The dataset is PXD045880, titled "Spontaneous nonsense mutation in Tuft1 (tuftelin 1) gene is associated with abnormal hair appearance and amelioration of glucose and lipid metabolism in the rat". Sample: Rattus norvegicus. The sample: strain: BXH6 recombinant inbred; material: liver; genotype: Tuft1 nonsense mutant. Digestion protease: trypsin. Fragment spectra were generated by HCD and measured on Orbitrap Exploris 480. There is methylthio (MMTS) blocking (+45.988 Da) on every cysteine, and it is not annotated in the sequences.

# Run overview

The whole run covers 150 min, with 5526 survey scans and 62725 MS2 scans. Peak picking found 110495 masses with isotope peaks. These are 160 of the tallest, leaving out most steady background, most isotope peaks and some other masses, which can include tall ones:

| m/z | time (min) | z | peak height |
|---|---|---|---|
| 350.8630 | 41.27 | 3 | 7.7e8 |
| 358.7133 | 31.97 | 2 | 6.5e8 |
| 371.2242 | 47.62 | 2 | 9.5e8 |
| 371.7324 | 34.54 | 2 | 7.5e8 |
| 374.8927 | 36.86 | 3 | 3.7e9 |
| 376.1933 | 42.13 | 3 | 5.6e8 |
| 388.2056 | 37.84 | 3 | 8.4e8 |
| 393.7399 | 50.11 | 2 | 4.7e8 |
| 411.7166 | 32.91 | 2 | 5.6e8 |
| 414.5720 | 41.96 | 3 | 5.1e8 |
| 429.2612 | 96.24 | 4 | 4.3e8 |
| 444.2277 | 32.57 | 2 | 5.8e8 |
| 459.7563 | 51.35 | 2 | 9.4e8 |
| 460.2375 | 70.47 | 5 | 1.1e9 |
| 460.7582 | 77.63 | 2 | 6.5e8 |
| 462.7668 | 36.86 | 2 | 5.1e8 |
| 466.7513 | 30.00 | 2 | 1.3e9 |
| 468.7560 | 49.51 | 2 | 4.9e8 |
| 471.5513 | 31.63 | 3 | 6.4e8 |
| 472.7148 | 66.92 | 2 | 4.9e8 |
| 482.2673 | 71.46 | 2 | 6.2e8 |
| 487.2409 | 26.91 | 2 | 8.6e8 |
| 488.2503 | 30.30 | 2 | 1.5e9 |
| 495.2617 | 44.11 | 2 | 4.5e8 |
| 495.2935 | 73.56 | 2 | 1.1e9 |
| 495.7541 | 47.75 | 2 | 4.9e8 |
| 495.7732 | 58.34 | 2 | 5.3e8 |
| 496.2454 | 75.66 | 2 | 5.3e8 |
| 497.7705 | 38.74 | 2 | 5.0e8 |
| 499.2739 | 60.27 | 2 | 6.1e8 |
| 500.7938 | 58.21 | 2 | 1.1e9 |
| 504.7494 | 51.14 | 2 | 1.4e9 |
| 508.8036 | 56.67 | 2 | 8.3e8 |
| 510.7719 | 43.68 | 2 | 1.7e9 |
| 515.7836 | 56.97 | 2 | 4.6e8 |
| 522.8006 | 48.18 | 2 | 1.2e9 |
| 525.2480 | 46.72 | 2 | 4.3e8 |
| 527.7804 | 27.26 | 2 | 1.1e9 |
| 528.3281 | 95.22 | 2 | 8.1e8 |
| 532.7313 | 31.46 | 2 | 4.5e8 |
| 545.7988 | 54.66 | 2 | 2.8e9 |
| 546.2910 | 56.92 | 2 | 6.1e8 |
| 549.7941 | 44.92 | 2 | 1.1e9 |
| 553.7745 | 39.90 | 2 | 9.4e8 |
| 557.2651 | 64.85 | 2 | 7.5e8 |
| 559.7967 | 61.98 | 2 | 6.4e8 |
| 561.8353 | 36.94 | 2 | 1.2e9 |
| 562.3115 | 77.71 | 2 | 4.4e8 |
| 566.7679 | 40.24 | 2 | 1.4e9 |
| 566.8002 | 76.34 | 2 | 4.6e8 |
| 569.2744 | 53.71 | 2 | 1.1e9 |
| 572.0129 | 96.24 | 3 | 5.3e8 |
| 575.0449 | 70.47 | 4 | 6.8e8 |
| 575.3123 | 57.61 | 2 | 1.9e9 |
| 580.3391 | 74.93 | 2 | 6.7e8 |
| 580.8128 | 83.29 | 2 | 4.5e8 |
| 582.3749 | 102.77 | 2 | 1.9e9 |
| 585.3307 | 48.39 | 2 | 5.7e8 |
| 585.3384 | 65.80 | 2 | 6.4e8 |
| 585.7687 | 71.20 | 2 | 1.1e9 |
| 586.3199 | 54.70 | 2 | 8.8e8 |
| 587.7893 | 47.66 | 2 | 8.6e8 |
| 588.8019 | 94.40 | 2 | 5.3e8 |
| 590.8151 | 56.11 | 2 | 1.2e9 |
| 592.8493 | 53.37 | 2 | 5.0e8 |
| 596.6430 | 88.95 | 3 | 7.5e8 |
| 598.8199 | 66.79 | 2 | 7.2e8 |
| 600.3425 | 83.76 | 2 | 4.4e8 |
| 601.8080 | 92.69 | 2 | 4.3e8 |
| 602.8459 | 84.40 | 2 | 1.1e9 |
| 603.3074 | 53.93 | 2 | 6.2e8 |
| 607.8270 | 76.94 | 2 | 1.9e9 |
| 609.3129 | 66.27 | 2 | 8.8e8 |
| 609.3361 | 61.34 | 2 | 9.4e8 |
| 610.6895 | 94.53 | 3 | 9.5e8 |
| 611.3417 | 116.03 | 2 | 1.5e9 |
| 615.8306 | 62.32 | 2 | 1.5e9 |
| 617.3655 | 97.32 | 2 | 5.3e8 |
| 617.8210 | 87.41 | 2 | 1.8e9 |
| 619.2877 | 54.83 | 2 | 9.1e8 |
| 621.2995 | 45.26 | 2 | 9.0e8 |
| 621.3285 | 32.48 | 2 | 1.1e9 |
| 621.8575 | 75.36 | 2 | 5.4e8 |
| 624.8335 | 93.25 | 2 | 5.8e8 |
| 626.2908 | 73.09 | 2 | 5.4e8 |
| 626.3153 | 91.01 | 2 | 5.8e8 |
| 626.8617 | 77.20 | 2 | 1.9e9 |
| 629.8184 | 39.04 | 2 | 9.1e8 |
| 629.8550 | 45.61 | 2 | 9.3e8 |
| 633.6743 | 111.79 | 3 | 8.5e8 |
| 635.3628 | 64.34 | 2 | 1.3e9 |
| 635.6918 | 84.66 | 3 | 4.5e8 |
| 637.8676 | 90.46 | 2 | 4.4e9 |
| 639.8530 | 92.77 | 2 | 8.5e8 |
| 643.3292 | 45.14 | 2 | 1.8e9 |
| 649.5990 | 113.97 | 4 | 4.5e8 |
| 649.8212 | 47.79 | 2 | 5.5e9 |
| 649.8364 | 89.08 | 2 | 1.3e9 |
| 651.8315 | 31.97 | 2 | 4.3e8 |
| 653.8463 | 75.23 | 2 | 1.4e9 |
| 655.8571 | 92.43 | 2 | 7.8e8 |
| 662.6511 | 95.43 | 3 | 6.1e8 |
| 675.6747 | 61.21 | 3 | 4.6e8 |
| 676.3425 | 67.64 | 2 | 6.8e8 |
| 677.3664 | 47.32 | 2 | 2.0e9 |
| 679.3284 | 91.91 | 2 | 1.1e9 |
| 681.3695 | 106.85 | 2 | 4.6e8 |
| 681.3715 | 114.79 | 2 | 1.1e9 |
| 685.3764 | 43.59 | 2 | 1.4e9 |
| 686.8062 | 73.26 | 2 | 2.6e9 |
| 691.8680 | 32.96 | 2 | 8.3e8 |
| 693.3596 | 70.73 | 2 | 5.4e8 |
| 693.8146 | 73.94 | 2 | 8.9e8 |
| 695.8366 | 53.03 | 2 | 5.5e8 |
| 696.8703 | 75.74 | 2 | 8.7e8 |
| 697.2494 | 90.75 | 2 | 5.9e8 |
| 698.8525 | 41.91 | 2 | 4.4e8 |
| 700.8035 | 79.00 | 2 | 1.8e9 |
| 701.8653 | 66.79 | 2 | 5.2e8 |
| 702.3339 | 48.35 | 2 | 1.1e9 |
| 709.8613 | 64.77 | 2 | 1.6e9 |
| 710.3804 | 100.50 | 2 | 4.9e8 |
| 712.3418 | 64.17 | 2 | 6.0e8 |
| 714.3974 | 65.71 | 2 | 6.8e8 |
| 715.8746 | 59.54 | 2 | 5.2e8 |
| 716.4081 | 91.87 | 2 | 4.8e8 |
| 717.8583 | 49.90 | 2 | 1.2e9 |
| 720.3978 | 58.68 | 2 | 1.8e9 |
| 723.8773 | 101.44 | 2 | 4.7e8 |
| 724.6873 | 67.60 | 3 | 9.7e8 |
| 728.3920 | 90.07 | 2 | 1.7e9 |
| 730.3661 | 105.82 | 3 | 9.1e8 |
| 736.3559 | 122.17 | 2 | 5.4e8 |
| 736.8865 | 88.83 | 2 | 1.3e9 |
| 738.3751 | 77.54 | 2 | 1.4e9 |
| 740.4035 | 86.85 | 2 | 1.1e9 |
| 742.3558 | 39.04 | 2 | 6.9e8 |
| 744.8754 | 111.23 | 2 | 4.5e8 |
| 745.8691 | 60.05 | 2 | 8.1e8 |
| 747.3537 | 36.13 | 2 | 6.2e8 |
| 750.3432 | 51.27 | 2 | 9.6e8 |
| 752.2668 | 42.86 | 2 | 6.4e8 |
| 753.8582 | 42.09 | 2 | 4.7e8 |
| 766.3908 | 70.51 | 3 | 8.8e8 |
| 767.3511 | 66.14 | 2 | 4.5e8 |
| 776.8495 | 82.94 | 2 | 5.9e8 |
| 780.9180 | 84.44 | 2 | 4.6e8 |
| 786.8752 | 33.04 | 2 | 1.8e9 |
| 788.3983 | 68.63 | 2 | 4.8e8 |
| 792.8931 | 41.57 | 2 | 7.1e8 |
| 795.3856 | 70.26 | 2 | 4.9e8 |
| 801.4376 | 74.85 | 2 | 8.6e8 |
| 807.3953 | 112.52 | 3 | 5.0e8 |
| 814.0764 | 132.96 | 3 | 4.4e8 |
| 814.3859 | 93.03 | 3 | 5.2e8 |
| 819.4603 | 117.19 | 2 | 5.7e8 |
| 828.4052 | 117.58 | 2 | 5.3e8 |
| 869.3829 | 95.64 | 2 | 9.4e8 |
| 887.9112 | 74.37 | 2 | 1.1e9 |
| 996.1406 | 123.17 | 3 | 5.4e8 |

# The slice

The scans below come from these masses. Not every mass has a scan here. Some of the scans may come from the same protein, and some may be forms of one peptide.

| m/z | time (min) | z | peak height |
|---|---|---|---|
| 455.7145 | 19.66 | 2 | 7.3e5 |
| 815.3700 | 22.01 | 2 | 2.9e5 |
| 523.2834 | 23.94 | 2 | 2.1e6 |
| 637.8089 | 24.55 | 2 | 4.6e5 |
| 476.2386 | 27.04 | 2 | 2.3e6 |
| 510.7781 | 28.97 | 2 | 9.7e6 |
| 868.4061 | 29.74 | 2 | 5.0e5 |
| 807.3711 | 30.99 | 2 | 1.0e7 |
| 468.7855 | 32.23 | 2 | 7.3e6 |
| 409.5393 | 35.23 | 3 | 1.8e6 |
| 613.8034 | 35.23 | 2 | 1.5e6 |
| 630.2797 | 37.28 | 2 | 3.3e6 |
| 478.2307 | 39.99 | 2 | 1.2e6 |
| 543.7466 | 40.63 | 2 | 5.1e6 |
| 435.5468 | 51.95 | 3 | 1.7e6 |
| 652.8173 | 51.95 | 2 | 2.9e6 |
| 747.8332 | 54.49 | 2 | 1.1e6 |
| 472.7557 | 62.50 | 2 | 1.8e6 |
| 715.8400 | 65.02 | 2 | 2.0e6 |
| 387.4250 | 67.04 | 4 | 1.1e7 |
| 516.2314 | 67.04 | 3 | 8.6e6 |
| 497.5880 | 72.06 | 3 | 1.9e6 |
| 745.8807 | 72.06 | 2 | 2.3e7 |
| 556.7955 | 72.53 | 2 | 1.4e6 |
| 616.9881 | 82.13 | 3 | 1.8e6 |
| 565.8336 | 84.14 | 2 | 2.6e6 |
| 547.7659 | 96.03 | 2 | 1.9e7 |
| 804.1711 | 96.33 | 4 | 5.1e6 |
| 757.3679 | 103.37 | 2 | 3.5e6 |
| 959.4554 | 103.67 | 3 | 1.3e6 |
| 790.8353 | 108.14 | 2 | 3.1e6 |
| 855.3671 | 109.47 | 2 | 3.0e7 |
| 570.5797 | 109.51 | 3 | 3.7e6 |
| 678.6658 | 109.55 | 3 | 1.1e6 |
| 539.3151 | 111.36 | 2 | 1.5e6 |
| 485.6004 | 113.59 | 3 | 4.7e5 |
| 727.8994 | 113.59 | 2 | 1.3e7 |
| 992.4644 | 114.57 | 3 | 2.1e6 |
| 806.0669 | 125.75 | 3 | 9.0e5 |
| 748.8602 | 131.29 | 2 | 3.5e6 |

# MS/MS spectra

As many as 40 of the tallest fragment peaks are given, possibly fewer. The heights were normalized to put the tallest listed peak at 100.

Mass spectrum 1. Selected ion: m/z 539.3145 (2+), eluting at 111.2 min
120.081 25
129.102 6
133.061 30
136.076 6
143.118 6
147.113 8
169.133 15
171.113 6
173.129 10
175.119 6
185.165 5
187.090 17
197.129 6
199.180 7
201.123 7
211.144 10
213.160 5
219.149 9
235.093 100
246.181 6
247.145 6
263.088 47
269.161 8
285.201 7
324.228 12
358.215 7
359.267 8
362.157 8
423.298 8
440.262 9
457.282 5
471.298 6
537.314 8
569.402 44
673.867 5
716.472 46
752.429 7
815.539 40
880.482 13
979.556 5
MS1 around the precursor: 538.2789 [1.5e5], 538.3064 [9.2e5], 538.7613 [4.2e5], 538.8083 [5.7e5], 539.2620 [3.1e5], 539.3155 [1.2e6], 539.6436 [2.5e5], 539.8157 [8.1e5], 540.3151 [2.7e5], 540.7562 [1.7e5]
Putative IDs:
* CLVFPLIVK (prob. 0.99)
Protein: OXA1L, mitochondrial inner membrane protein (Oxa1l, D3ZRH1)
Peak assignments:
y1+ 147.11
y2+ 246.18
y3+ 359.27
y5+ 569.40
y5++ 285.20
y6+ 716.47
y7+ 815.54
b2+ 263.09
b3+ 362.16
y1-H2O+ 129.10
a2+ 235.09
internal LV-CO 185.17
internal PL 211.14
internal LV 213.16
internal VF-CO 219.15
internal VF 247.15
internal PLI 324.23
internal FPL 358.22
internal PLIV 423.30
internal LVFP 457.28
internal FPLI 471.30
immonium F 120.08

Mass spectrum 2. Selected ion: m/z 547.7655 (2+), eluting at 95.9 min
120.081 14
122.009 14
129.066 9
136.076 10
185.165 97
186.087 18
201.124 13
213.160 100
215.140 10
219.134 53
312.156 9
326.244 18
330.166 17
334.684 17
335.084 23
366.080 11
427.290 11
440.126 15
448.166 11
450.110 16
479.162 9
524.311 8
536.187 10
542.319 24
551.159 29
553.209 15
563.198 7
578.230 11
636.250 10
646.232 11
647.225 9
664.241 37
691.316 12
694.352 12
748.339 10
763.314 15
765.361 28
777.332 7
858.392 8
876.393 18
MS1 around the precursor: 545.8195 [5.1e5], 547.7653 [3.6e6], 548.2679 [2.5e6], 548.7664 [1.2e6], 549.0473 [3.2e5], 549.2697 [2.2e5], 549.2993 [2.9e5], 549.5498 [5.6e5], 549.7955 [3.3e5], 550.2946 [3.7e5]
Putative IDs:
* IVITDCGQLS (prob. 0.99)
Protein: Peptidyl-prolyl cis-trans isomerase F, mitochondrial (Ppif, P29117)
Peak assignments:
y2+ 219.13
y5+ 553.21
b2+ 213.16
b3+ 326.24
b4+ 427.29
b5+ 542.32
b6+ 691.32
b7+ 748.34
b8+ 876.39
y2-H2O+ 201.12
y3-NH3+ 330.17
y5-NH3+ 536.19
b5-H2O+ 524.31
b8-H2O+ 858.39
a2+ 185.17
internal GQ 186.09
internal IT 215.14
internal CGQ 335.08
internal TDC 366.08
internal CGQL 448.17
internal DCGQ 450.11
internal ITDC 479.16

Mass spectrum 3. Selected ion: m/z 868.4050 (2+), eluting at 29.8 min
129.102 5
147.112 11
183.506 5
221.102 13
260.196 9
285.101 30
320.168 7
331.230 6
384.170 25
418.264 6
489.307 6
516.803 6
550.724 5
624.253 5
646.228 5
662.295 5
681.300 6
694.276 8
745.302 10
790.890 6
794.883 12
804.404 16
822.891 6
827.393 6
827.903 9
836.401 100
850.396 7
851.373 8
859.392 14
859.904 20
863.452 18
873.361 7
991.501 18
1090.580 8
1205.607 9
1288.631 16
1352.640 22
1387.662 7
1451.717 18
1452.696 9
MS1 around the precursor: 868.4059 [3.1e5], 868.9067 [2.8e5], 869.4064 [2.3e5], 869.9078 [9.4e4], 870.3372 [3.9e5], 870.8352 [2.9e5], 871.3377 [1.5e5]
Putative IDs:
* M[Oxidation]HVM[Oxidation]DVQGSTEASAIK (prob. 0.99)
Protein: Protein disulfide-isomerase A4 (Pdia4, P38659)
Peak assignments:
y1+ 147.11
y2+ 260.20
y3+ 331.23
y4+ 418.26
y5+ 489.31
y9+ 863.45
y10+ 991.50
y11+ 1090.58
y12+ 1205.61
y13+ 1352.64
y14+ 1451.72
y15++ 794.88
b2+ 285.10
b3+ 384.17
b5+ 646.23
b6+ 745.30
b7+ 873.36
b11++ 624.25
y1-H2O+ 129.10
y13-CH4SO+ 1288.63
b2-CH4SO+ 221.10
b6-CH4SO+ 681.30
b10-H2O++ 550.72
b13-H2O++ 694.28
p-CH4SO++ 836.40
p-H2O++ 859.39
p-NH3++ 859.90

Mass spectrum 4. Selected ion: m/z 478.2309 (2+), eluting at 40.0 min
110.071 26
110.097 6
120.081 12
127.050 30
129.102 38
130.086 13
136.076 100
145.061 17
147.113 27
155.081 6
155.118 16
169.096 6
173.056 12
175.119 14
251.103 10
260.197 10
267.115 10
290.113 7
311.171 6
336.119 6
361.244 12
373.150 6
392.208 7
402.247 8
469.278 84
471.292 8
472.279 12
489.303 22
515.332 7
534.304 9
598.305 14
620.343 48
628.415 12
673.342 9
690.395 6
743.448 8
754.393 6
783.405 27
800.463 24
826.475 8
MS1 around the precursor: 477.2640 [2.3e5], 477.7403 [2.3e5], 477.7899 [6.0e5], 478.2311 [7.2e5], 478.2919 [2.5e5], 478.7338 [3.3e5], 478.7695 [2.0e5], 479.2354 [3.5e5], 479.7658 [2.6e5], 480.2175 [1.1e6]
Putative IDs:
* GDYMQTLK (prob. 0.99)
Protein: Protein tweety homolog (Ttyh2, D4A4P8)
Peak assignments:
y1+ 147.11
y2+ 260.20
y3+ 361.24
y4+ 489.30
y5+ 620.34
y6+ 783.41
y6++ 392.21
b2+ 173.06
b3+ 336.12
y1-H2O+ 129.10
y1-NH3+ 130.09
y4-H2O+ 471.29
y4-NH3+ 472.28
a2+ 145.06
immonium Y 136.08

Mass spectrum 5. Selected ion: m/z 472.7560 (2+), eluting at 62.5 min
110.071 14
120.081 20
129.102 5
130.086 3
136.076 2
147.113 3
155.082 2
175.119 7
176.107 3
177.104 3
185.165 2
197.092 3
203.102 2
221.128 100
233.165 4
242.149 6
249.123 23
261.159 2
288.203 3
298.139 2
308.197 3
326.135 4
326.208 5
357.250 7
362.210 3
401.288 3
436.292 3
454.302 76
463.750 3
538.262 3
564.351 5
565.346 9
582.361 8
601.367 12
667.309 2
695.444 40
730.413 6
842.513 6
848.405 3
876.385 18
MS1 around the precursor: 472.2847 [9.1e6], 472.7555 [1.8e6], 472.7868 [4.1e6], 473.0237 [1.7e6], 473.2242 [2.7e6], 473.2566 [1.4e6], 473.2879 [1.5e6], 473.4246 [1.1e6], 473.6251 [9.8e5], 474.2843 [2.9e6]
Putative IDs:
* [Acetyl]-ATEEAIIR (prob. 0.90)
Protein: Major vault protein (Mvp, Q62667)
Peak assignments:
y1+ 175.12
y2+ 288.20
y3+ 401.29
y5+ 601.37
y6+ 730.41
b2-H2O+ 197.09
b3-H2O+ 326.14
p-H2O++ 463.75
Looks chimeric with: TFLQPPLK, charge 2, m/z 472.28; its peaks: y1+ 147.11, b2+ 249.12, y3+ 357.25, b3+ 362.21, y4+ 454.30, y5+ 582.36, y6+ 695.44, y7+ 842.51

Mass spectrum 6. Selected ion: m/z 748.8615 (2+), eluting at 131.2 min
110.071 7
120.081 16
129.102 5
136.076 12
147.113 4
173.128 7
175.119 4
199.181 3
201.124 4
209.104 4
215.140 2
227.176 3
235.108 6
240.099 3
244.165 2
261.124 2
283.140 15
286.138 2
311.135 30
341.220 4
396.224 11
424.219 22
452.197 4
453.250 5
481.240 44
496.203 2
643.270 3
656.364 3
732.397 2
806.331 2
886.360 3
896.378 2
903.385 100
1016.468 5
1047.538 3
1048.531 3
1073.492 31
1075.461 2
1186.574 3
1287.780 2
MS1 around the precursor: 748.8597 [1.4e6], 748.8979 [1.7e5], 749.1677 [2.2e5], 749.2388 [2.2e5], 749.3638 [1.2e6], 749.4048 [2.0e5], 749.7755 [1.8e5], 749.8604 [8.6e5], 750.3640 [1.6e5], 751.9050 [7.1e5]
Putative IDs:
* [Gln->pyro-Glu]-QGAALGIPYFTACR (prob. 0.99)
Protein: Quinone oxidoreductase (Cryz, Q6AYT0)
Peak assignments:
y1+ 175.12
y4+ 496.20
y5+ 643.27
y6+ 806.33
y7+ 903.39
y7++ 452.20
y8+ 1016.47
y9+ 1073.49
y10+ 1186.57
b3+ 240.10
b4+ 311.14
b5+ 424.22
b6+ 481.24
y7-NH3+ 886.36
a4+ 283.14
a5+ 396.22
internal PY 261.12
immonium F 120.08
immonium Y 136.08

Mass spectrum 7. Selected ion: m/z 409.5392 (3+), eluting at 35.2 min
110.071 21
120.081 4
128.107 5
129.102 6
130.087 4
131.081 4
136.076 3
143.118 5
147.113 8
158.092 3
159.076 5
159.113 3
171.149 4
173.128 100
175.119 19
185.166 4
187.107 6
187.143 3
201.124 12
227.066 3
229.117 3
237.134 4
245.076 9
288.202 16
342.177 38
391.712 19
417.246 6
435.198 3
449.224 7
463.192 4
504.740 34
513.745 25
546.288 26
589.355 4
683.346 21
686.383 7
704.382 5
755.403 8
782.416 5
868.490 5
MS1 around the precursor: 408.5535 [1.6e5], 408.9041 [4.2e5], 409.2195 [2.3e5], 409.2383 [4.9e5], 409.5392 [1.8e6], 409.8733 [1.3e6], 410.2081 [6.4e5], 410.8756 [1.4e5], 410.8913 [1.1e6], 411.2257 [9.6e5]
Putative IDs:
* SIEDVHEEIR (prob. 0.99)
Protein: dTMP kinase (Dtymk, A0ABK0L3Q7)
Peak assignments:
y1+ 175.12
y2+ 288.20
y3+ 417.25
y4+ 546.29
y5+ 683.35
y5++ 342.18
y6+ 782.42
y6++ 391.71
y7++ 449.22
y8++ 513.75
b2+ 201.12
y1-NH3+ 158.09
y8-H2O++ 504.74
a2+ 173.13
internal ED-H2O 227.07
internal VH 237.13
internal ED 245.08
immonium H 110.07

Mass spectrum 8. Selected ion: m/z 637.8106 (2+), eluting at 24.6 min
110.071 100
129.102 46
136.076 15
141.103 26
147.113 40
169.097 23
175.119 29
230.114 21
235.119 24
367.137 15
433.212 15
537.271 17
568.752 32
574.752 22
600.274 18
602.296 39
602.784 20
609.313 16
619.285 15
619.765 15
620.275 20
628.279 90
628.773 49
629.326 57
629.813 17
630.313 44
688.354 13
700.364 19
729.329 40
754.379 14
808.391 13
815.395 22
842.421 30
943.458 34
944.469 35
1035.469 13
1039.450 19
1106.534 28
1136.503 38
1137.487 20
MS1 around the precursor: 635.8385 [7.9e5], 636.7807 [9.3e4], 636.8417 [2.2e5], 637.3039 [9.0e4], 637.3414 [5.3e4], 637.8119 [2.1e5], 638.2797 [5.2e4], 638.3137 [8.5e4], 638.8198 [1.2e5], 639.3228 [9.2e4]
Putative IDs:
* APYTIENSSHR (prob. 0.99)
Protein: Bifunctional apoptosis regulator (Bfar, Q5PQN2)
Peak assignments:
y1+ 175.12
y5+ 600.27
y6+ 729.33
y7+ 842.42
y8+ 943.46
y9+ 1106.53
y10++ 602.30
b2+ 169.10
b4+ 433.21
a2+ 141.10
immonium H 110.07
immonium Y 136.08
y8+ iso1 944.47

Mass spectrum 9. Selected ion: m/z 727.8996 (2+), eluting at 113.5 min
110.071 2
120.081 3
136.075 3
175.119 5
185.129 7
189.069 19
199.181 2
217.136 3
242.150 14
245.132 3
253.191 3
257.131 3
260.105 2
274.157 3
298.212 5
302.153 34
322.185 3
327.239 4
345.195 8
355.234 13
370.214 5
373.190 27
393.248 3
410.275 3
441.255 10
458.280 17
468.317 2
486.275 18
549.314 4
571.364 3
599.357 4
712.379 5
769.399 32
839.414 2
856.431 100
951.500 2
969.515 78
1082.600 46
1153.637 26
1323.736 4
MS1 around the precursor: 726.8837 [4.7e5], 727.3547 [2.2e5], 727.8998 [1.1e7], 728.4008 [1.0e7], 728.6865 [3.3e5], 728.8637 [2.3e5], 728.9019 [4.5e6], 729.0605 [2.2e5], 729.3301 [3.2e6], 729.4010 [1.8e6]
Putative IDs:
* MGLALISGYNLFR (prob. 0.99)
Protein: D-amino-acid oxidase (Dao, O35078)
Peak assignments:
y1+ 175.12
y2+ 322.19
y4+ 549.31
y5+ 712.38
y6+ 769.40
y7+ 856.43
y8+ 969.52
y9+ 1082.60
y10+ 1153.64
y12+ 1323.74
b2+ 189.07
b3+ 302.15
b4+ 373.19
b5+ 486.28
b6+ 599.36
y8-H2O+ 951.50
a3+ 274.16
a4+ 345.20
a5+ 458.28
a6+ 571.36
internal LA 185.13
internal GLA 242.15
internal LAL 298.21
internal GLAL 355.23
immonium F 120.08
immonium Y 136.08

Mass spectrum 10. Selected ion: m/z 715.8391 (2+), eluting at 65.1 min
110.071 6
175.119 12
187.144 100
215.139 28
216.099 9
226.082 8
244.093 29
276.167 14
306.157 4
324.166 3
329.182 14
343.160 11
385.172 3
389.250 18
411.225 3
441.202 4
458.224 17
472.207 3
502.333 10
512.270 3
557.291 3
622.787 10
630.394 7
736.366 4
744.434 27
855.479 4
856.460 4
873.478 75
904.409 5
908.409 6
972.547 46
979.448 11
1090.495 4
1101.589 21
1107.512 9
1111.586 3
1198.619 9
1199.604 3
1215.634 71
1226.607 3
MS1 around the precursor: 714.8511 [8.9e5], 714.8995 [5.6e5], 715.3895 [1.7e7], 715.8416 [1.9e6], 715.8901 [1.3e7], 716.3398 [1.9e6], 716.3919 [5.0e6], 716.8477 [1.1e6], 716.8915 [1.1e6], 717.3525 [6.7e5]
Putative IDs:
* VSHQAGDCWLIR (prob. 0.90)
Protein: Major vault protein (Mvp, Q62667)
Peak assignments:
y1+ 175.12
y5+ 736.37
y7+ 908.41
y8+ 979.45
y9+ 1107.51
y10++ 622.79
b3+ 324.17
b3-H2O+ 306.16
immonium H 110.07

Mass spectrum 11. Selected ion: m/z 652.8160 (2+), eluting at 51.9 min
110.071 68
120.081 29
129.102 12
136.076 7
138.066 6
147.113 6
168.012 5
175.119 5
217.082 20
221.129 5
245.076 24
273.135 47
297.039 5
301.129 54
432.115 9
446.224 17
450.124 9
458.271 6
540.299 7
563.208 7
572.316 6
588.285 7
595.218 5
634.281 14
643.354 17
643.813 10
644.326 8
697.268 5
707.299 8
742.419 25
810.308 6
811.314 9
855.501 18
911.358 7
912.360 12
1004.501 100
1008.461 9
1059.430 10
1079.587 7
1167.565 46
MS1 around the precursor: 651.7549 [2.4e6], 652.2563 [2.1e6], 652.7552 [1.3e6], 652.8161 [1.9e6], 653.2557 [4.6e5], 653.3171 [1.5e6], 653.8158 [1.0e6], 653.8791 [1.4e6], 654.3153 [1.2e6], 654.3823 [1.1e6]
Putative IDs:
* HYCIVANPVSR (prob. 0.99)
Protein: Major vault protein (Mvp, Q62667)
Peak assignments:
y1+ 175.12
y4+ 458.27
y5+ 572.32
y6+ 643.35
y7+ 742.42
y8+ 855.50
y9+ 1004.50
y10+ 1167.57
b2+ 301.13
b3+ 450.12
b4+ 563.21
b3-H2O+ 432.12
a2+ 273.14
p-H2O++ 643.81
immonium H 110.07
immonium Y 136.08
Looks chimeric with: DEFTNTCPSDK, charge 2, m/z 651.75; its peaks: y1+ 147.11, b2+ 245.08, y4+ 446.22, y5+ 595.22, y7+ 810.31, y8+ 911.36

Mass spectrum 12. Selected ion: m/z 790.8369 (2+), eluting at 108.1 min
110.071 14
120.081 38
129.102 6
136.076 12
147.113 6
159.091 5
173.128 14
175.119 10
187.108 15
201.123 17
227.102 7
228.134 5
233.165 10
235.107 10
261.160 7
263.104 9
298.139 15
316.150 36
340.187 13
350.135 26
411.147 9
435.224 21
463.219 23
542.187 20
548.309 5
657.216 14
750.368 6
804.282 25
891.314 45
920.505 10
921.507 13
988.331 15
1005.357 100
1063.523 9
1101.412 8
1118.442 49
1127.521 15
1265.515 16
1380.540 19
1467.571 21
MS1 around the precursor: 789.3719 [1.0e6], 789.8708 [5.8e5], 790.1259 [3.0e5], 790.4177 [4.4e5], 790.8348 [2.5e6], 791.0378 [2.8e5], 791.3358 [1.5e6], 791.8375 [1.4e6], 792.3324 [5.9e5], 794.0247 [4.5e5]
Putative IDs:
* ISDFLNSFDMSCR (prob. 0.99)
Protein: Protein BRICK1 (Brk1, A6IBT1)
Peak assignments:
y1+ 175.12
y3+ 411.15
y4+ 542.19
y5+ 657.22
y6+ 804.28
y7+ 891.31
y8+ 1005.36
y9+ 1118.44
y10+ 1265.52
y11+ 1380.54
y12+ 1467.57
b2+ 201.12
b3+ 316.15
b4+ 463.22
y8-NH3+ 988.33
y9-NH3+ 1101.41
b3-H2O+ 298.14
a2+ 173.13
a4+ 435.22
internal LN 228.13
internal FL-CO 233.17
internal SF 235.11
internal FL 261.16
internal DF 263.10
internal SDF 350.14
immonium F 120.08

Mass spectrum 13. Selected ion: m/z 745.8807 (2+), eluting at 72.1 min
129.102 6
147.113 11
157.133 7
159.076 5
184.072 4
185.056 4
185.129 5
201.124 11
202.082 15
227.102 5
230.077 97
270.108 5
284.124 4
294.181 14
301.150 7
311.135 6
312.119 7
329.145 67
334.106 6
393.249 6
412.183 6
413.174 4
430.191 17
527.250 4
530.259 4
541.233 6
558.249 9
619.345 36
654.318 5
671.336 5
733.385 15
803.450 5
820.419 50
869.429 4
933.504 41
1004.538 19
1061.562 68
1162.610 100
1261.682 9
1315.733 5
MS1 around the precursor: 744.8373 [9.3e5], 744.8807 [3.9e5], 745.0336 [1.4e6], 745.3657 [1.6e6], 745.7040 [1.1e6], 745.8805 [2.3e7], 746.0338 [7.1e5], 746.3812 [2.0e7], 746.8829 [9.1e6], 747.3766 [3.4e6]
Putative IDs:
* NDVTGALSNPEVFK (prob. 0.99)
Protein: Ribosyldihydronicotinamide dehydrogenase [quinone] (Nqo2, Q6AY80)
Peak assignments:
y1+ 147.11
y2+ 294.18
y3+ 393.25
y5+ 619.35
y6+ 733.39
y7+ 820.42
y8+ 933.50
y9+ 1004.54
y10+ 1061.56
y11+ 1162.61
y12+ 1261.68
b2+ 230.08
b3+ 329.15
b4+ 430.19
b6+ 558.25
b7+ 671.34
y1-H2O+ 129.10
b3-H2O+ 311.14
b3-NH3+ 312.12
b4-H2O+ 412.18
a2+ 202.08
a3+ 301.15
a6+ 530.26
internal AL-CO 157.13
internal TG 159.08
internal AL 185.13
internal VT 201.12
internal PE 227.10

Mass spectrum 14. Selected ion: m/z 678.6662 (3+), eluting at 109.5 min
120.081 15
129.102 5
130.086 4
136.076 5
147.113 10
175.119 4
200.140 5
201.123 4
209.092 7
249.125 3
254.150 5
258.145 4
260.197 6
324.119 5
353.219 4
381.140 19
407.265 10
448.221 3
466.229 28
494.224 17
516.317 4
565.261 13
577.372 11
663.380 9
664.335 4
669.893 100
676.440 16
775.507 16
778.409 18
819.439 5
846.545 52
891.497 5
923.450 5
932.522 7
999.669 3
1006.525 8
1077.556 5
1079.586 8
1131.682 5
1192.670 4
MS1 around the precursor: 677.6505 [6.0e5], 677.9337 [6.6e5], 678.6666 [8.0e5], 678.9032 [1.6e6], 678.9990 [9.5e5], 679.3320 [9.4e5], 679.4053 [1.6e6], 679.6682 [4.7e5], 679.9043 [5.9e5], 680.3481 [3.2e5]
Putative IDs:
* CAPGVVGPTEADIDFDIIR (prob. 0.90)
Protein: Filamin A (Flna, A0A8I5ZV49)
Peak assignments:
y1+ 175.12
y4+ 516.32
y5+ 663.38
y6+ 778.41
y7+ 891.50
y8+ 1006.53
y9+ 1077.56
immonium F 120.08

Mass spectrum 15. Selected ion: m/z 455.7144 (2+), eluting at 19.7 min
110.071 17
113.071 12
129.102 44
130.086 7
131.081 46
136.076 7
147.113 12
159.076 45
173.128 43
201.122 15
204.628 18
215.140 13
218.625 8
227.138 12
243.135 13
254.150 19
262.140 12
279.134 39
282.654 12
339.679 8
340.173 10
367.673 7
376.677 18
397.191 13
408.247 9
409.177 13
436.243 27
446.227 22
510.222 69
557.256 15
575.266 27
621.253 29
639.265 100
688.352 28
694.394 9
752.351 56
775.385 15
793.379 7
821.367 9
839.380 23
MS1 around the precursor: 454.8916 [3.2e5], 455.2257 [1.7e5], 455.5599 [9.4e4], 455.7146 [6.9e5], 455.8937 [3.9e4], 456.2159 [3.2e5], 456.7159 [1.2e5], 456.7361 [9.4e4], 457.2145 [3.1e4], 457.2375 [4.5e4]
Putative IDs:
* ASLETM[Oxidation]DK (prob. 0.99)
Protein: Fatty-acid amide hydrolase 1 (Faah, P97612)
Peak assignments:
y1+ 147.11
y2+ 262.14
y3+ 409.18
y4+ 510.22
y5+ 639.27
y6+ 752.35
y6++ 376.68
y7+ 839.38
b2+ 159.08
y1-H2O+ 129.10
y1-NH3+ 130.09
y4-CH4SO+ 446.23
y5-CH4SO+ 575.27
y5-H2O+ 621.25
y6-CH4SO+ 688.35
y6-H2O++ 367.67
y7-CH4SO+ 775.39
y7-H2O+ 821.37
b3-H2O+ 254.15
a2+ 131.08
internal SL-CO 173.13
internal SL 201.12
internal LE-CO 215.14
internal LE 243.14

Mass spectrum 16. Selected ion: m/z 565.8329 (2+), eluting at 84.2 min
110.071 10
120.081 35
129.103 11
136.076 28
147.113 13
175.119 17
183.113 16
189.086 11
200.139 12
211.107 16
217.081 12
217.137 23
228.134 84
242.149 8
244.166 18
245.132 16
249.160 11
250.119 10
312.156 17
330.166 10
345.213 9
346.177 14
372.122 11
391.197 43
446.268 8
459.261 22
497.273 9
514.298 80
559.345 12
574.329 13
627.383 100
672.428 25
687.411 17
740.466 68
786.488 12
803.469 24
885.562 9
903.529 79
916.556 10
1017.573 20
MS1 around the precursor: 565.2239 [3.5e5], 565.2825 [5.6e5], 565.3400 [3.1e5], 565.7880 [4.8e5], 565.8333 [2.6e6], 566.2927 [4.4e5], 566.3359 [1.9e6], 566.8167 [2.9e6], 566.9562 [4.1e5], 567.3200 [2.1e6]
Putative IDs:
* LNYILPLER (prob. 0.99)
Protein: ATP-binding cassette, subfamily A (ABC1), member 8a (Abca8a, D3ZCF8)
Peak assignments:
y1+ 175.12
y4+ 514.30
y5+ 627.38
y6+ 740.47
y7+ 903.53
y8+ 1017.57
b2+ 228.13
b3+ 391.20
y4-NH3+ 497.27
b2-NH3+ 211.11
a2+ 200.14
immonium Y 136.08

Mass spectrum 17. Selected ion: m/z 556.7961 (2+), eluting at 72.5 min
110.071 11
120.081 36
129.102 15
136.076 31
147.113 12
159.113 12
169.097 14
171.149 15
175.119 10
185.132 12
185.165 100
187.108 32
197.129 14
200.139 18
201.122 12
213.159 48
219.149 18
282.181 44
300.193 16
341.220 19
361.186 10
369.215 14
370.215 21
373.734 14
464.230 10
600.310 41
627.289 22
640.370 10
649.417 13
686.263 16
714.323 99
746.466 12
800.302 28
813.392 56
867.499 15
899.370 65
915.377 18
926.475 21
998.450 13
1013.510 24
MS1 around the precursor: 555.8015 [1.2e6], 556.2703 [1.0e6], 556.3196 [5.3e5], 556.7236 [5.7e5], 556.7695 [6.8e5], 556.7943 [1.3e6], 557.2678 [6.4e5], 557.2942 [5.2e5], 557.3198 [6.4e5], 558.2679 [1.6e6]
Putative IDs:
* VSLVSYMTGR (prob. 0.99)
Protein: ATP-binding cassette, subfamily A (ABC1), member 8a (Abca8a, D3ZCF8)
Peak assignments:
y1+ 175.12
y4+ 464.23
y5+ 627.29
y6+ 714.32
y7+ 813.39
y8+ 926.48
y9+ 1013.51
b2+ 187.11
b3+ 300.19
b2-H2O+ 169.10
b3-H2O+ 282.18
a2+ 159.11
immonium Y 136.08
Looks chimeric with: LVVNFQCDK, charge 2, m/z 556.27; its peaks: y1+ 147.11, b2+ 213.16, y5+ 686.26, y6+ 800.30, y7+ 899.37, y8+ 998.45

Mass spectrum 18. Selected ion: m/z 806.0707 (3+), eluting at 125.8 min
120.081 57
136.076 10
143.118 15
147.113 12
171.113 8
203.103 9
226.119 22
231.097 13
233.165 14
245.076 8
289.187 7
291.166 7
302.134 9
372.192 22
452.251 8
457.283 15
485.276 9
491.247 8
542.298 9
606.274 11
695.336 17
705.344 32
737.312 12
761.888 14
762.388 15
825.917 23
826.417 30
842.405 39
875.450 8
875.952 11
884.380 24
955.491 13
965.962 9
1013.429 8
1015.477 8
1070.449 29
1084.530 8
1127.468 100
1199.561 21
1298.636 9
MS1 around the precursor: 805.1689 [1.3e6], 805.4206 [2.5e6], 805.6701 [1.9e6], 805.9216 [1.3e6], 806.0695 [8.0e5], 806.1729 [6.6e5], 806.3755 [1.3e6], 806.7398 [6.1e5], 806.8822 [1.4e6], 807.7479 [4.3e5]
Putative IDs:
* TEAALSYYEFLIHVQQQVCK (prob. 0.90)
Protein: SEC24 homolog B, COPII coat complex component (Sec24b, A0ABK0LR69)
Peak assignments:
y1+ 147.11
y8+ 1015.48
y15++ 965.96
b2+ 231.10
b3+ 302.13
y18-H2O++ 1084.53
a2+ 203.10
immonium F 120.08
immonium Y 136.08

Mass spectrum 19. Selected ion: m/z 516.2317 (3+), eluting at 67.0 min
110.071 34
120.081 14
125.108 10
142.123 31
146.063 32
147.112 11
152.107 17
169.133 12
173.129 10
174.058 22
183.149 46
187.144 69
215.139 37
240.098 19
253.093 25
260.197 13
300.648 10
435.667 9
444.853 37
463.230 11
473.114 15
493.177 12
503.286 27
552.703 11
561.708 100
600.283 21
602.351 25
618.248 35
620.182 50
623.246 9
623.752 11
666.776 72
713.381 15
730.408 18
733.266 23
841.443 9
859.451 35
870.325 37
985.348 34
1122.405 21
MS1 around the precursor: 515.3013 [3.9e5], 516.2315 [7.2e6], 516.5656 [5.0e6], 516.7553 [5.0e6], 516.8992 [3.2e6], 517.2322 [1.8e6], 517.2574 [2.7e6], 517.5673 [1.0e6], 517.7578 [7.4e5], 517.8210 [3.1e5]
Putative IDs:
* LTPIHDHIFCCR (prob. 0.99)
Protein: Proteasome subunit beta type-6 (Psmb6, P28073)
Peak assignments:
y3+ 473.11
y4+ 620.18
y5+ 733.27
y6+ 870.33
y6++ 435.67
y7+ 985.35
y7++ 493.18
y8+ 1122.41
y8++ 561.71
y9++ 618.25
y10++ 666.78
y10+++ 444.85
b2+ 215.14
y8-H2O++ 552.70
a2+ 187.14
internal HD 253.09
internal PIHD 463.23
immonium H 110.07
immonium F 120.08

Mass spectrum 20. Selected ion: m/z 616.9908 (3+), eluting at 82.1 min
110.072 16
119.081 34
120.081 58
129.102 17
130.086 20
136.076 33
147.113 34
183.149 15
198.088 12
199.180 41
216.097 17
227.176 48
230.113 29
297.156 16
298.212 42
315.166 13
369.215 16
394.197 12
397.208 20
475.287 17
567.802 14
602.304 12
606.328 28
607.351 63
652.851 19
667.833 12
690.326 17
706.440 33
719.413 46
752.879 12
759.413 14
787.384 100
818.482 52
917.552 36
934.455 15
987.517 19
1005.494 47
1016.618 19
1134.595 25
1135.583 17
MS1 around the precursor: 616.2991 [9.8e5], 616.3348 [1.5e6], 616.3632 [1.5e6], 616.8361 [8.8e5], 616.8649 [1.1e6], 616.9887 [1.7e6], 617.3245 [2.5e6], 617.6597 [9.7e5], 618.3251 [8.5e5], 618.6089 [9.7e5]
Putative IDs:
* TQESVGIFEVTHQFVK (prob. 0.90)
Protein: CXXC motif containing zinc binding protein (Czib, Q498R7)
Peak assignments:
y1+ 147.11
y6+ 759.41
y8+ 987.52
y9+ 1134.60
y9++ 567.80
y11++ 652.85
b2+ 230.11
y1-H2O+ 129.10
y1-NH3+ 130.09
immonium H 110.07
immonium F 120.08

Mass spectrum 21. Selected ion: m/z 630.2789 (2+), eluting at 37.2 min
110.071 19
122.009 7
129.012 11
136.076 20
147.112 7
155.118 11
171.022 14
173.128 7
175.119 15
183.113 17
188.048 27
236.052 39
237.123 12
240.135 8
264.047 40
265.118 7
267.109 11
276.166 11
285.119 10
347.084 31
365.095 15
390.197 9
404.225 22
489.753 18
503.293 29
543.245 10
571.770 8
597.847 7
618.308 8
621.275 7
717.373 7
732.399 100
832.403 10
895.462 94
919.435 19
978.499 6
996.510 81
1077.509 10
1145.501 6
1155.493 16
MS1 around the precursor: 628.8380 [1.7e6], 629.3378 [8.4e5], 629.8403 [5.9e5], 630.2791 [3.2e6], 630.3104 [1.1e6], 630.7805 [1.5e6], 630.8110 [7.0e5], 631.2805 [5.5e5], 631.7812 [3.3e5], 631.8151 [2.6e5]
Putative IDs:
* NCTYTQVQTR (prob. 0.99)
Protein: Transcription elongation factor A protein 1 (Tcea1, Q4KLL0) (or a close relative)
Peak assignments:
y1+ 175.12
y2+ 276.17
y3+ 404.23
y4+ 503.29
y6+ 732.40
y7+ 895.46
y8+ 996.51
y9+ 1145.50
b2+ 264.05
b3+ 365.10
y8-H2O+ 978.50
y8-H2O++ 489.75
b3-H2O+ 347.08
a2+ 236.05
p-H2O++ 621.28
internal TY-CO 237.12
internal TY 265.12
immonium Y 136.08

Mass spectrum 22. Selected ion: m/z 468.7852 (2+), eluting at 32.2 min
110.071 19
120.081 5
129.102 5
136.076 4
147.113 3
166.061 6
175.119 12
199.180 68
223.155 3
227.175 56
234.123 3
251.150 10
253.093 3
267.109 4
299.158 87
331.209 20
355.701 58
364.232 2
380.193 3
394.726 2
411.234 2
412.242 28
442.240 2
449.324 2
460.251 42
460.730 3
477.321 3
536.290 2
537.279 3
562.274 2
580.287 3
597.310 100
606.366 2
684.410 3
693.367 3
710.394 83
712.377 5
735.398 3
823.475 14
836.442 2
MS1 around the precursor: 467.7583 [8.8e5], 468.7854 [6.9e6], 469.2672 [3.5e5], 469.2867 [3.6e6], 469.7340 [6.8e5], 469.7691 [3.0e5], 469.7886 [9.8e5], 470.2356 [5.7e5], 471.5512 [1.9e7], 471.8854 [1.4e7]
Putative IDs:
* LLLQFFR (prob. 0.60)
Protein: Spectrin, beta, non-erythrocytic 5 (Sptbn5, A0A0G2JY25), if the peptide is right
Peak assignments:
y1+ 175.12
y4+ 597.31
y4++ 299.16
y5+ 710.39
y5++ 355.70
y6+ 823.48
y6++ 412.24
b2+ 227.18
y4-NH3+ 580.29
y5-NH3+ 693.37
a2+ 199.18
immonium F 120.08

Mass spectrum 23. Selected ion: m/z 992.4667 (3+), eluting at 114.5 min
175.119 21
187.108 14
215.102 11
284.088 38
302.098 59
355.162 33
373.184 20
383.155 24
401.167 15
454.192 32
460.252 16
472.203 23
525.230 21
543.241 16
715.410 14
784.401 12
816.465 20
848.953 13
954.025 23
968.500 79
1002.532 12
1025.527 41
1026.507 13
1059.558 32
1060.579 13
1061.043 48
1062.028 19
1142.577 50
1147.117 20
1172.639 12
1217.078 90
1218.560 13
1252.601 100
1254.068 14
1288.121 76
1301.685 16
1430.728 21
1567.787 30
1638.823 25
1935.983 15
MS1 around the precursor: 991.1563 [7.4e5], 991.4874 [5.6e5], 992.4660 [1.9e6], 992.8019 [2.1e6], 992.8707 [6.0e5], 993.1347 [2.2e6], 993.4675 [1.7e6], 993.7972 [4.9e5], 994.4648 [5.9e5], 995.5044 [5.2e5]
Putative IDs:
* EGDVAACYANPSLAHEELGWTAALGLDR (prob. 0.99)
Protein: UDP-glucose 4-epimerase (Gale, P18645)
Peak assignments:
y1+ 175.12
y4+ 460.25
y7+ 715.41
y8+ 816.47
y9+ 1002.53
y10+ 1059.56
y11+ 1172.64
y12+ 1301.69
y13+ 1430.73
y14+ 1567.79
y14++ 784.40
y15+ 1638.82
y18+ 1935.98
y18++ 968.50
y19++ 1025.53
y20++ 1061.04
y21++ 1142.58
y22++ 1217.08
y23++ 1252.60
y24++ 1288.12
b3+ 302.10
b4+ 401.17
b5+ 472.20
b6+ 543.24
b3-H2O+ 284.09
b4-H2O+ 383.16
b5-H2O+ 454.19
b6-H2O+ 525.23
internal DV-CO 187.11
internal DV 215.10

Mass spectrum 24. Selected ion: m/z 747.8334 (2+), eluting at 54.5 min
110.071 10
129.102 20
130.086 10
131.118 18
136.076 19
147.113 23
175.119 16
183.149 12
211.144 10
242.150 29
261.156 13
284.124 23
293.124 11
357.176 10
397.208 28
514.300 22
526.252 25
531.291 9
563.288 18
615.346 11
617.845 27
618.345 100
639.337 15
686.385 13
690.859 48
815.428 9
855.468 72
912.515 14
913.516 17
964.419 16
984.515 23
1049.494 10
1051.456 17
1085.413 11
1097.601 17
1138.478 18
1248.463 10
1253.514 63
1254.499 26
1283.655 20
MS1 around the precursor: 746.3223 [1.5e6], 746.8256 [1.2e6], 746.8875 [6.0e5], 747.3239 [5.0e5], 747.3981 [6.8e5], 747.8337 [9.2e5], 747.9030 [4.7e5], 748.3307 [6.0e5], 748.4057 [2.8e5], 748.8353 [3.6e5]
Putative IDs:
* IQDSSCEATPELR (prob. 0.99)
Protein: KN motif and ankyrin repeat domains 1 (Kank1, A0A8I6GML0)
Peak assignments:
y1+ 175.12
y4+ 514.30
y5+ 615.35
y6+ 686.39
y7+ 815.43
y8+ 964.42
y9+ 1051.46
y10+ 1138.48
y11+ 1253.51
b2+ 242.15
b3+ 357.18
Looks chimeric with: LPGELEPVQAAQNK, charge 2, m/z 747.40; its peaks: y1+ 147.11, b2+ 211.14, y2+ 261.16, b4+ 397.21, y5+ 531.29, b6+ 639.34, y8+ 855.47, y9+ 984.52, y10+ 1097.60, y12+ 1283.66

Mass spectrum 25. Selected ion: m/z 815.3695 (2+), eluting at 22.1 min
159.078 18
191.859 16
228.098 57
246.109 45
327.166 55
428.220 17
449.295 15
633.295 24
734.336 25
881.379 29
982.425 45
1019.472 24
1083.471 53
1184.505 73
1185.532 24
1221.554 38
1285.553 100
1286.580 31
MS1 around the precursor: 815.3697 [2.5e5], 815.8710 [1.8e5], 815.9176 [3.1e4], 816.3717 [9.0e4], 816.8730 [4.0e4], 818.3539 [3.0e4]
Putative IDs:
* SASVTTTTM[Oxidation]TGGGGEEK (prob. 0.99)
Protein: Aminoacyl tRNA synthetase complex-interacting multifunctional protein 1 (Aimp1, Q4G079)
Peak assignments:
y7+ 633.30
y8+ 734.34
y9+ 881.38
y10+ 982.43
y11+ 1083.47
y12+ 1184.51
y13+ 1285.55
b2+ 159.08
b3+ 246.11
y11-CH4SO+ 1019.47
b3-H2O+ 228.10
b4-H2O+ 327.17
b5-H2O+ 428.22

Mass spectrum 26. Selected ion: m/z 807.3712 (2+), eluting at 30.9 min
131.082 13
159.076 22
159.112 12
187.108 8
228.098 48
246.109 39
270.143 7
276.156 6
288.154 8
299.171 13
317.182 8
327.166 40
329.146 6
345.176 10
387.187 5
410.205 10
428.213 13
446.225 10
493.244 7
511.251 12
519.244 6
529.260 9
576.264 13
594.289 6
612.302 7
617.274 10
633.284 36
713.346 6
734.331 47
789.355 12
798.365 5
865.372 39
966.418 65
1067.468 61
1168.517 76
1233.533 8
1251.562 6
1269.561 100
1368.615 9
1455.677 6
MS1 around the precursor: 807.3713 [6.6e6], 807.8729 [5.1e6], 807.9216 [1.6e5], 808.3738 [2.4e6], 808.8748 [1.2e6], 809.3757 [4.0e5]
Compared with scan 25, this peptide measures about 16.00 Da lighter. Shared peaks include that scan's b2+, b3+, y7+ and y8+. Shifted by that mass: that scan's y9+ to 865.37, y10+ to 966.42, y11+ to 1067.47, y12+ to 1168.52, y13+ to 1269.56.
Putative IDs:
* SASVTTTTMTGGGGEEK (prob. 0.99)
Protein: Aminoacyl tRNA synthetase complex-interacting multifunctional protein 1 (Aimp1, Q4G079)
Peak assignments:
y2+ 276.16
y5+ 519.24
y6+ 576.26
y7+ 633.28
y8+ 734.33
y9+ 865.37
y10+ 966.42
y11+ 1067.47
y12+ 1168.52
y13+ 1269.56
y15+ 1455.68
b2+ 159.08
b3+ 246.11
b4+ 345.18
b5+ 446.23
y3-H2O+ 387.19
y13-H2O+ 1251.56
b3-H2O+ 228.10
b4-H2O+ 327.17
b5-H2O+ 428.21
b6-H2O+ 529.26
a2+ 131.08
a4+ 317.18
p-H2O++ 798.37
internal SV-CO 159.11
internal SV 187.11
internal SVT-H2O 270.14
internal SVT 288.15

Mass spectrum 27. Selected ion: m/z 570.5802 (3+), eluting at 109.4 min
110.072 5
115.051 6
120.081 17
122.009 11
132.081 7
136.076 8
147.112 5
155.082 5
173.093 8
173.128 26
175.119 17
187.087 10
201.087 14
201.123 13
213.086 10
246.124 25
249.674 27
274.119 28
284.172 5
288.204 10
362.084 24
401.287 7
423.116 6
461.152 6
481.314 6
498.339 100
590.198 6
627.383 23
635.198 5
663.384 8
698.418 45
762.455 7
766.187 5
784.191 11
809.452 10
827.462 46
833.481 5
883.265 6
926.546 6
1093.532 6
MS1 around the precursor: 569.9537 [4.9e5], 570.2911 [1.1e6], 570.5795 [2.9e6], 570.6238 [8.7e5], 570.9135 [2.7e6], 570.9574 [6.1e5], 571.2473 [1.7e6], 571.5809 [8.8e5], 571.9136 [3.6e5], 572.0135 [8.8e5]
Putative IDs:
* SWCPDCVEAEPIIR (prob. 0.99)
Protein: Thioredoxin domain-containing protein 17 (Txndc17, B0K010)
Peak assignments:
y1+ 175.12
y2+ 288.20
y3+ 401.29
y4+ 498.34
y4++ 249.67
y5+ 627.38
y6+ 698.42
y7+ 827.46
b2+ 274.12
b3+ 423.12
b5+ 635.20
b6+ 784.19
b7+ 883.27
y4-NH3+ 481.31
y7-H2O+ 809.45
b6-H2O+ 766.19
a2+ 246.12
internal EA-CO 173.09
internal EA 201.09
internal PD 213.09
internal CPD 362.08
internal PDCV 461.15
internal PDCVE 590.20

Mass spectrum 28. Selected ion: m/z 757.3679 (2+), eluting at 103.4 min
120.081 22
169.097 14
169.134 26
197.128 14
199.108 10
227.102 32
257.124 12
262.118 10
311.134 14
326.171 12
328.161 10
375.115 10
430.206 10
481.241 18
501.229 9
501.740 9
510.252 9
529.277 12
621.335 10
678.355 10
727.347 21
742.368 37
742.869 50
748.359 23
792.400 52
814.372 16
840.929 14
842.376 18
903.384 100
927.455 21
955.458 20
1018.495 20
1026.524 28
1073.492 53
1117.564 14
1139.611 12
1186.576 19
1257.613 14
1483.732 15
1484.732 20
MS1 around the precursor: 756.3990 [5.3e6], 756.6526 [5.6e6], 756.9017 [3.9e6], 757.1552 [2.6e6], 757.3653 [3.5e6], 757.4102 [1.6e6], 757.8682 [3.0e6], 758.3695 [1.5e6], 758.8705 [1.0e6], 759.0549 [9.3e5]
Compared with scan 6, this peptide measures about 17.01 Da heavier. Recurring here: that scan's y7+, y9+ and y10+.
Putative IDs:
* QGAALGIPYFTACR (prob. 0.90)
Protein: Quinone oxidoreductase (Cryz, Q6AYT0)
Peak assignments:
y7+ 903.38
y9+ 1073.49
y10+ 1186.58
y11+ 1257.61
b3+ 257.12
b4+ 328.16
b4-NH3+ 311.13
b6-NH3+ 481.24
p-H2O++ 748.36
immonium F 120.08

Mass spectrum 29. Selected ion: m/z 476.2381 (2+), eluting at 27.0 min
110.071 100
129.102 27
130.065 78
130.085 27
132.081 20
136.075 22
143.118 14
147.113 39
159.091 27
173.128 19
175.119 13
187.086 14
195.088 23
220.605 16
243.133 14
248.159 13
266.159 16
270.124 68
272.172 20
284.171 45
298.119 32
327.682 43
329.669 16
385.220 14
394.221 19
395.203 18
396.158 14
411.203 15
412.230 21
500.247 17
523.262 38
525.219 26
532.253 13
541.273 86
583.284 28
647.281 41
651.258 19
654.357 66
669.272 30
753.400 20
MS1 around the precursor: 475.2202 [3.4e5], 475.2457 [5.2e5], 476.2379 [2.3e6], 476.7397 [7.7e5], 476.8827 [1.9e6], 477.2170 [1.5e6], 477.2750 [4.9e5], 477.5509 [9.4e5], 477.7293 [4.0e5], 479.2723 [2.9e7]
Putative IDs:
* KHFNYDK (prob. 0.50)
Protein: ESF1 homolog (Esf1, Q76MT4), if the peptide is right
Peak assignments:
y1+ 147.11
y4++ 270.12
b2+ 266.16
y1-H2O+ 129.10
y1-NH3+ 130.09
immonium H 110.07
immonium Y 136.08

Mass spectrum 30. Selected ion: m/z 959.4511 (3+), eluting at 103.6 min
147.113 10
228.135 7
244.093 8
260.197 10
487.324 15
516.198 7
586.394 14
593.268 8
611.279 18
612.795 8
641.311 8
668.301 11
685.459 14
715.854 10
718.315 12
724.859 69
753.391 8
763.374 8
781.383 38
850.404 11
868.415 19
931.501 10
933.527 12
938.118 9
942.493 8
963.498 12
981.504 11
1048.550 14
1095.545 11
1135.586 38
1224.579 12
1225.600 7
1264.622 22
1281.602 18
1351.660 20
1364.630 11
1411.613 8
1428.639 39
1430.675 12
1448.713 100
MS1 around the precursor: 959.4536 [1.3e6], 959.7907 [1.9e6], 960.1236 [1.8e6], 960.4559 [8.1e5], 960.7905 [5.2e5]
Putative IDs:
* GHDSTLGLSLNEGM[Oxidation]PSESDCVVVQVLK (prob. 0.99)
Protein: Fatty-acid amide hydrolase 1 (Faah, P97612)
Peak assignments:
y1+ 147.11
y2+ 260.20
y4+ 487.32
y5+ 586.39
y6+ 685.46
y8+ 933.53
y9+ 1048.55
y10+ 1135.59
y11+ 1264.62
y12+ 1351.66
y13+ 1448.71
y13++ 724.86
b6+ 611.28
b7+ 668.30
b8+ 781.38
b9+ 868.42
b10+ 981.50
b11+ 1095.55
b12+ 1224.58
b12++ 612.80
b13+ 1281.60
b13++ 641.31
b14+ 1428.64
y13-H2O++ 715.85
b6-H2O+ 593.27
b8-H2O+ 763.37
b9-H2O+ 850.40
b10-H2O+ 963.50
b14-NH3+ 1411.61
a8+ 753.39
p-CH4SO+++ 938.12
internal LN 228.14
internal NE 244.09

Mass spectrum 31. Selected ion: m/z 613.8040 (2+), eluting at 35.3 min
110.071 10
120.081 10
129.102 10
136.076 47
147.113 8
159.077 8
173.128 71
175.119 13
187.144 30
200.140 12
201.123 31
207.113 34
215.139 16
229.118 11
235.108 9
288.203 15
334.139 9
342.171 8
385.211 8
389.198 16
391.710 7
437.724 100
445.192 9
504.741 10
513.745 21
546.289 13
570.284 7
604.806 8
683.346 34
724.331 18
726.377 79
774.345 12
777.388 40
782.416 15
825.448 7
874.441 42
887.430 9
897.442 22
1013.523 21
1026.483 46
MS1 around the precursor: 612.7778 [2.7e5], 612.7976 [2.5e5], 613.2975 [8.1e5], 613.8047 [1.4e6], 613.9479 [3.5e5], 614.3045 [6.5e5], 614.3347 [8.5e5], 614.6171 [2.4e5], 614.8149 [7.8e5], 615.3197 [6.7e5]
The same neutral mass as scan 7, in a different charge state and at about the same time. The peaks in common include that scan's b2+, y1+, y2+, y4+, y5+, y6+, y6++ and y8++.
Putative IDs:
* SIEDVHEEIR (prob. 0.99)
Protein: dTMP kinase (Dtymk, A0ABK0L3Q7)
Peak assignments:
y1+ 175.12
y2+ 288.20
y4+ 546.29
y5+ 683.35
y6+ 782.42
y6++ 391.71
y7+ 897.44
y8+ 1026.48
y8++ 513.75
y9++ 570.28
b2+ 201.12
b4+ 445.19
y8-H2O++ 504.74
a2+ 173.13
immonium H 110.07

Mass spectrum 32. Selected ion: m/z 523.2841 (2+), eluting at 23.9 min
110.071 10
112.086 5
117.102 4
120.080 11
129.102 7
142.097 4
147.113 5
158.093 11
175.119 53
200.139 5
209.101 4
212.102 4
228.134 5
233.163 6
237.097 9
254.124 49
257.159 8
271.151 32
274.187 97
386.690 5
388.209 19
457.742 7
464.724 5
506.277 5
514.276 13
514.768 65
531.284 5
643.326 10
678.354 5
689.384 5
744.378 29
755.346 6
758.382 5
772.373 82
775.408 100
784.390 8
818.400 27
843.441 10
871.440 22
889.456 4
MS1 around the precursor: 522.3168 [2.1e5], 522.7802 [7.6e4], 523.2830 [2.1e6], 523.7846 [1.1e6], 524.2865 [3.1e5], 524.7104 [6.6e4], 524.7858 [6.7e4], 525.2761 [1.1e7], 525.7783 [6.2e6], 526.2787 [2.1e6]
Putative IDs:
* NRPFQEVR (prob. 0.99)
Protein: Receptor (chemosensory) transporter protein 4 (Rtp4, A0ABK0KWB4)
Peak assignments:
y1+ 175.12
y2+ 274.19
y4+ 531.28
y5+ 678.35
y6+ 775.41
y6++ 388.21
b2+ 271.15
b5+ 643.33
b6+ 772.37
b6++ 386.69
b7+ 871.44
y1-NH3+ 158.09
y2-NH3+ 257.16
y6-NH3+ 758.38
y7-NH3++ 457.74
b2-NH3+ 254.12
b6-NH3+ 755.35
a6+ 744.38
a7+ 843.44
p-H2O++ 514.28
p-NH3++ 514.77
immonium R-NH3 112.09
immonium F 120.08

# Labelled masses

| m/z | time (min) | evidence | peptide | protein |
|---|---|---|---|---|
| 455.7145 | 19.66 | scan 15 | ASLETM[Oxidation]DK | Faah |
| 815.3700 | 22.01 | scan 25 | SASVTTTTM[Oxidation]TGGGGEEK | Aimp1 |
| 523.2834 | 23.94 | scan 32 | NRPFQEVR | Rtp4 |
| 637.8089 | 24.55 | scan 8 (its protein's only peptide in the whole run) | APYTIENSSHR | Bfar (rests on one peptide) |
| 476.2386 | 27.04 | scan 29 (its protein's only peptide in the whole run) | KHFNYDK (uncertain) | Esf1, if the peptide is right (rests on one peptide) |
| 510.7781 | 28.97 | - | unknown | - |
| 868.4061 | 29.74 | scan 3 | M[Oxidation]HVM[Oxidation]DVQGSTEASAIK | Pdia4 |
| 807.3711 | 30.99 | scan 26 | SASVTTTTMTGGGGEEK | Aimp1 |
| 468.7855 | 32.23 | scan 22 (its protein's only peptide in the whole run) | LLLQFFR (uncertain) | Sptbn5, if the peptide is right (rests on one peptide) |
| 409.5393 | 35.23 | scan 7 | SIEDVHEEIR | Dtymk |
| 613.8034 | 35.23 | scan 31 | SIEDVHEEIR | Dtymk |
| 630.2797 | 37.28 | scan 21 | NCTYTQVQTR | Tcea1 (or a close relative) |
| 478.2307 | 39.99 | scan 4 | GDYMQTLK | Ttyh2 |
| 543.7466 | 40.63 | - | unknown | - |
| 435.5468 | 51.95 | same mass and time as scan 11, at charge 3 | HYCIVANPVSR | Mvp |
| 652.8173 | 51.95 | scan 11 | HYCIVANPVSR | Mvp |
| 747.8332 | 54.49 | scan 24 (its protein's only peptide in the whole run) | IQDSSCEATPELR | Kank1 (rests on one peptide) |
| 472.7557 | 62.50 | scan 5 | [Acetyl]-ATEEAIIR | Mvp |
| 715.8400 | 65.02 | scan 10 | VSHQAGDCWLIR | Mvp |
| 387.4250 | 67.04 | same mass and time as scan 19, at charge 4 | LTPIHDHIFCCR | Psmb6 |
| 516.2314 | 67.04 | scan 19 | LTPIHDHIFCCR | Psmb6 |
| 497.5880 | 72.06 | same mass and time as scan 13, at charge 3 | NDVTGALSNPEVFK | Nqo2 |
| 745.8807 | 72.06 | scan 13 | NDVTGALSNPEVFK | Nqo2 |
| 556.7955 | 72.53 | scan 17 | VSLVSYMTGR | Abca8a |
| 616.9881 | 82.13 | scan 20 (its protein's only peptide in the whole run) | TQESVGIFEVTHQFVK | Czib (rests on one peptide) |
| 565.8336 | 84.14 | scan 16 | LNYILPLER | Abca8a |
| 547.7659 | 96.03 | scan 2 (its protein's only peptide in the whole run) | IVITDCGQLS | Ppif (rests on one peptide) |
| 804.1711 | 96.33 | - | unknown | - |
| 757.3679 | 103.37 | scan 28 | QGAALGIPYFTACR | Cryz |
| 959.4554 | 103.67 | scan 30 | GHDSTLGLSLNEGM[Oxidation]PSESDCVVVQVLK | Faah |
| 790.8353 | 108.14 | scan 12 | ISDFLNSFDMSCR | Brk1 |
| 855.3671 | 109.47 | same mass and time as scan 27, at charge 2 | SWCPDCVEAEPIIR | Txndc17 |
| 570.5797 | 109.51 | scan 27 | SWCPDCVEAEPIIR | Txndc17 |
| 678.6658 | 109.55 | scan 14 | CAPGVVGPTEADIDFDIIR | Flna |
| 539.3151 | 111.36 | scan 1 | CLVFPLIVK | Oxa1l |
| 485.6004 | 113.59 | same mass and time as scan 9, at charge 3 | MGLALISGYNLFR | Dao |
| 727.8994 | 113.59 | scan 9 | MGLALISGYNLFR | Dao |
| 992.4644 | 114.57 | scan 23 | EGDVAACYANPSLAHEELGWTAALGLDR | Gale |
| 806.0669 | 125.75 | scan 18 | TEAALSYYEFLIHVQQQVCK | Sec24b |
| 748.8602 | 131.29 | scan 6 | [Gln->pyro-Glu]-QGAALGIPYFTACR | Cryz |

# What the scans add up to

- Scans 5, 10 and 11: 3 peptides of Major vault protein (Mvp, Q62667). These scans cover residues 2-9, 57-67 and 349-360 of its 861 residues.
- Scans 15 and 30: 2 peptides of Fatty-acid amide hydrolase 1 (Faah, P97612). These scans cover residues 50-57 and 149-175 of its 579 residues.
- Scans 16 and 17: 2 peptides of ATP-binding cassette, subfamily A (ABC1), member 8a (Abca8a, D3ZCF8). These scans cover residues 102-111 and 750-758 of its 1624 residues.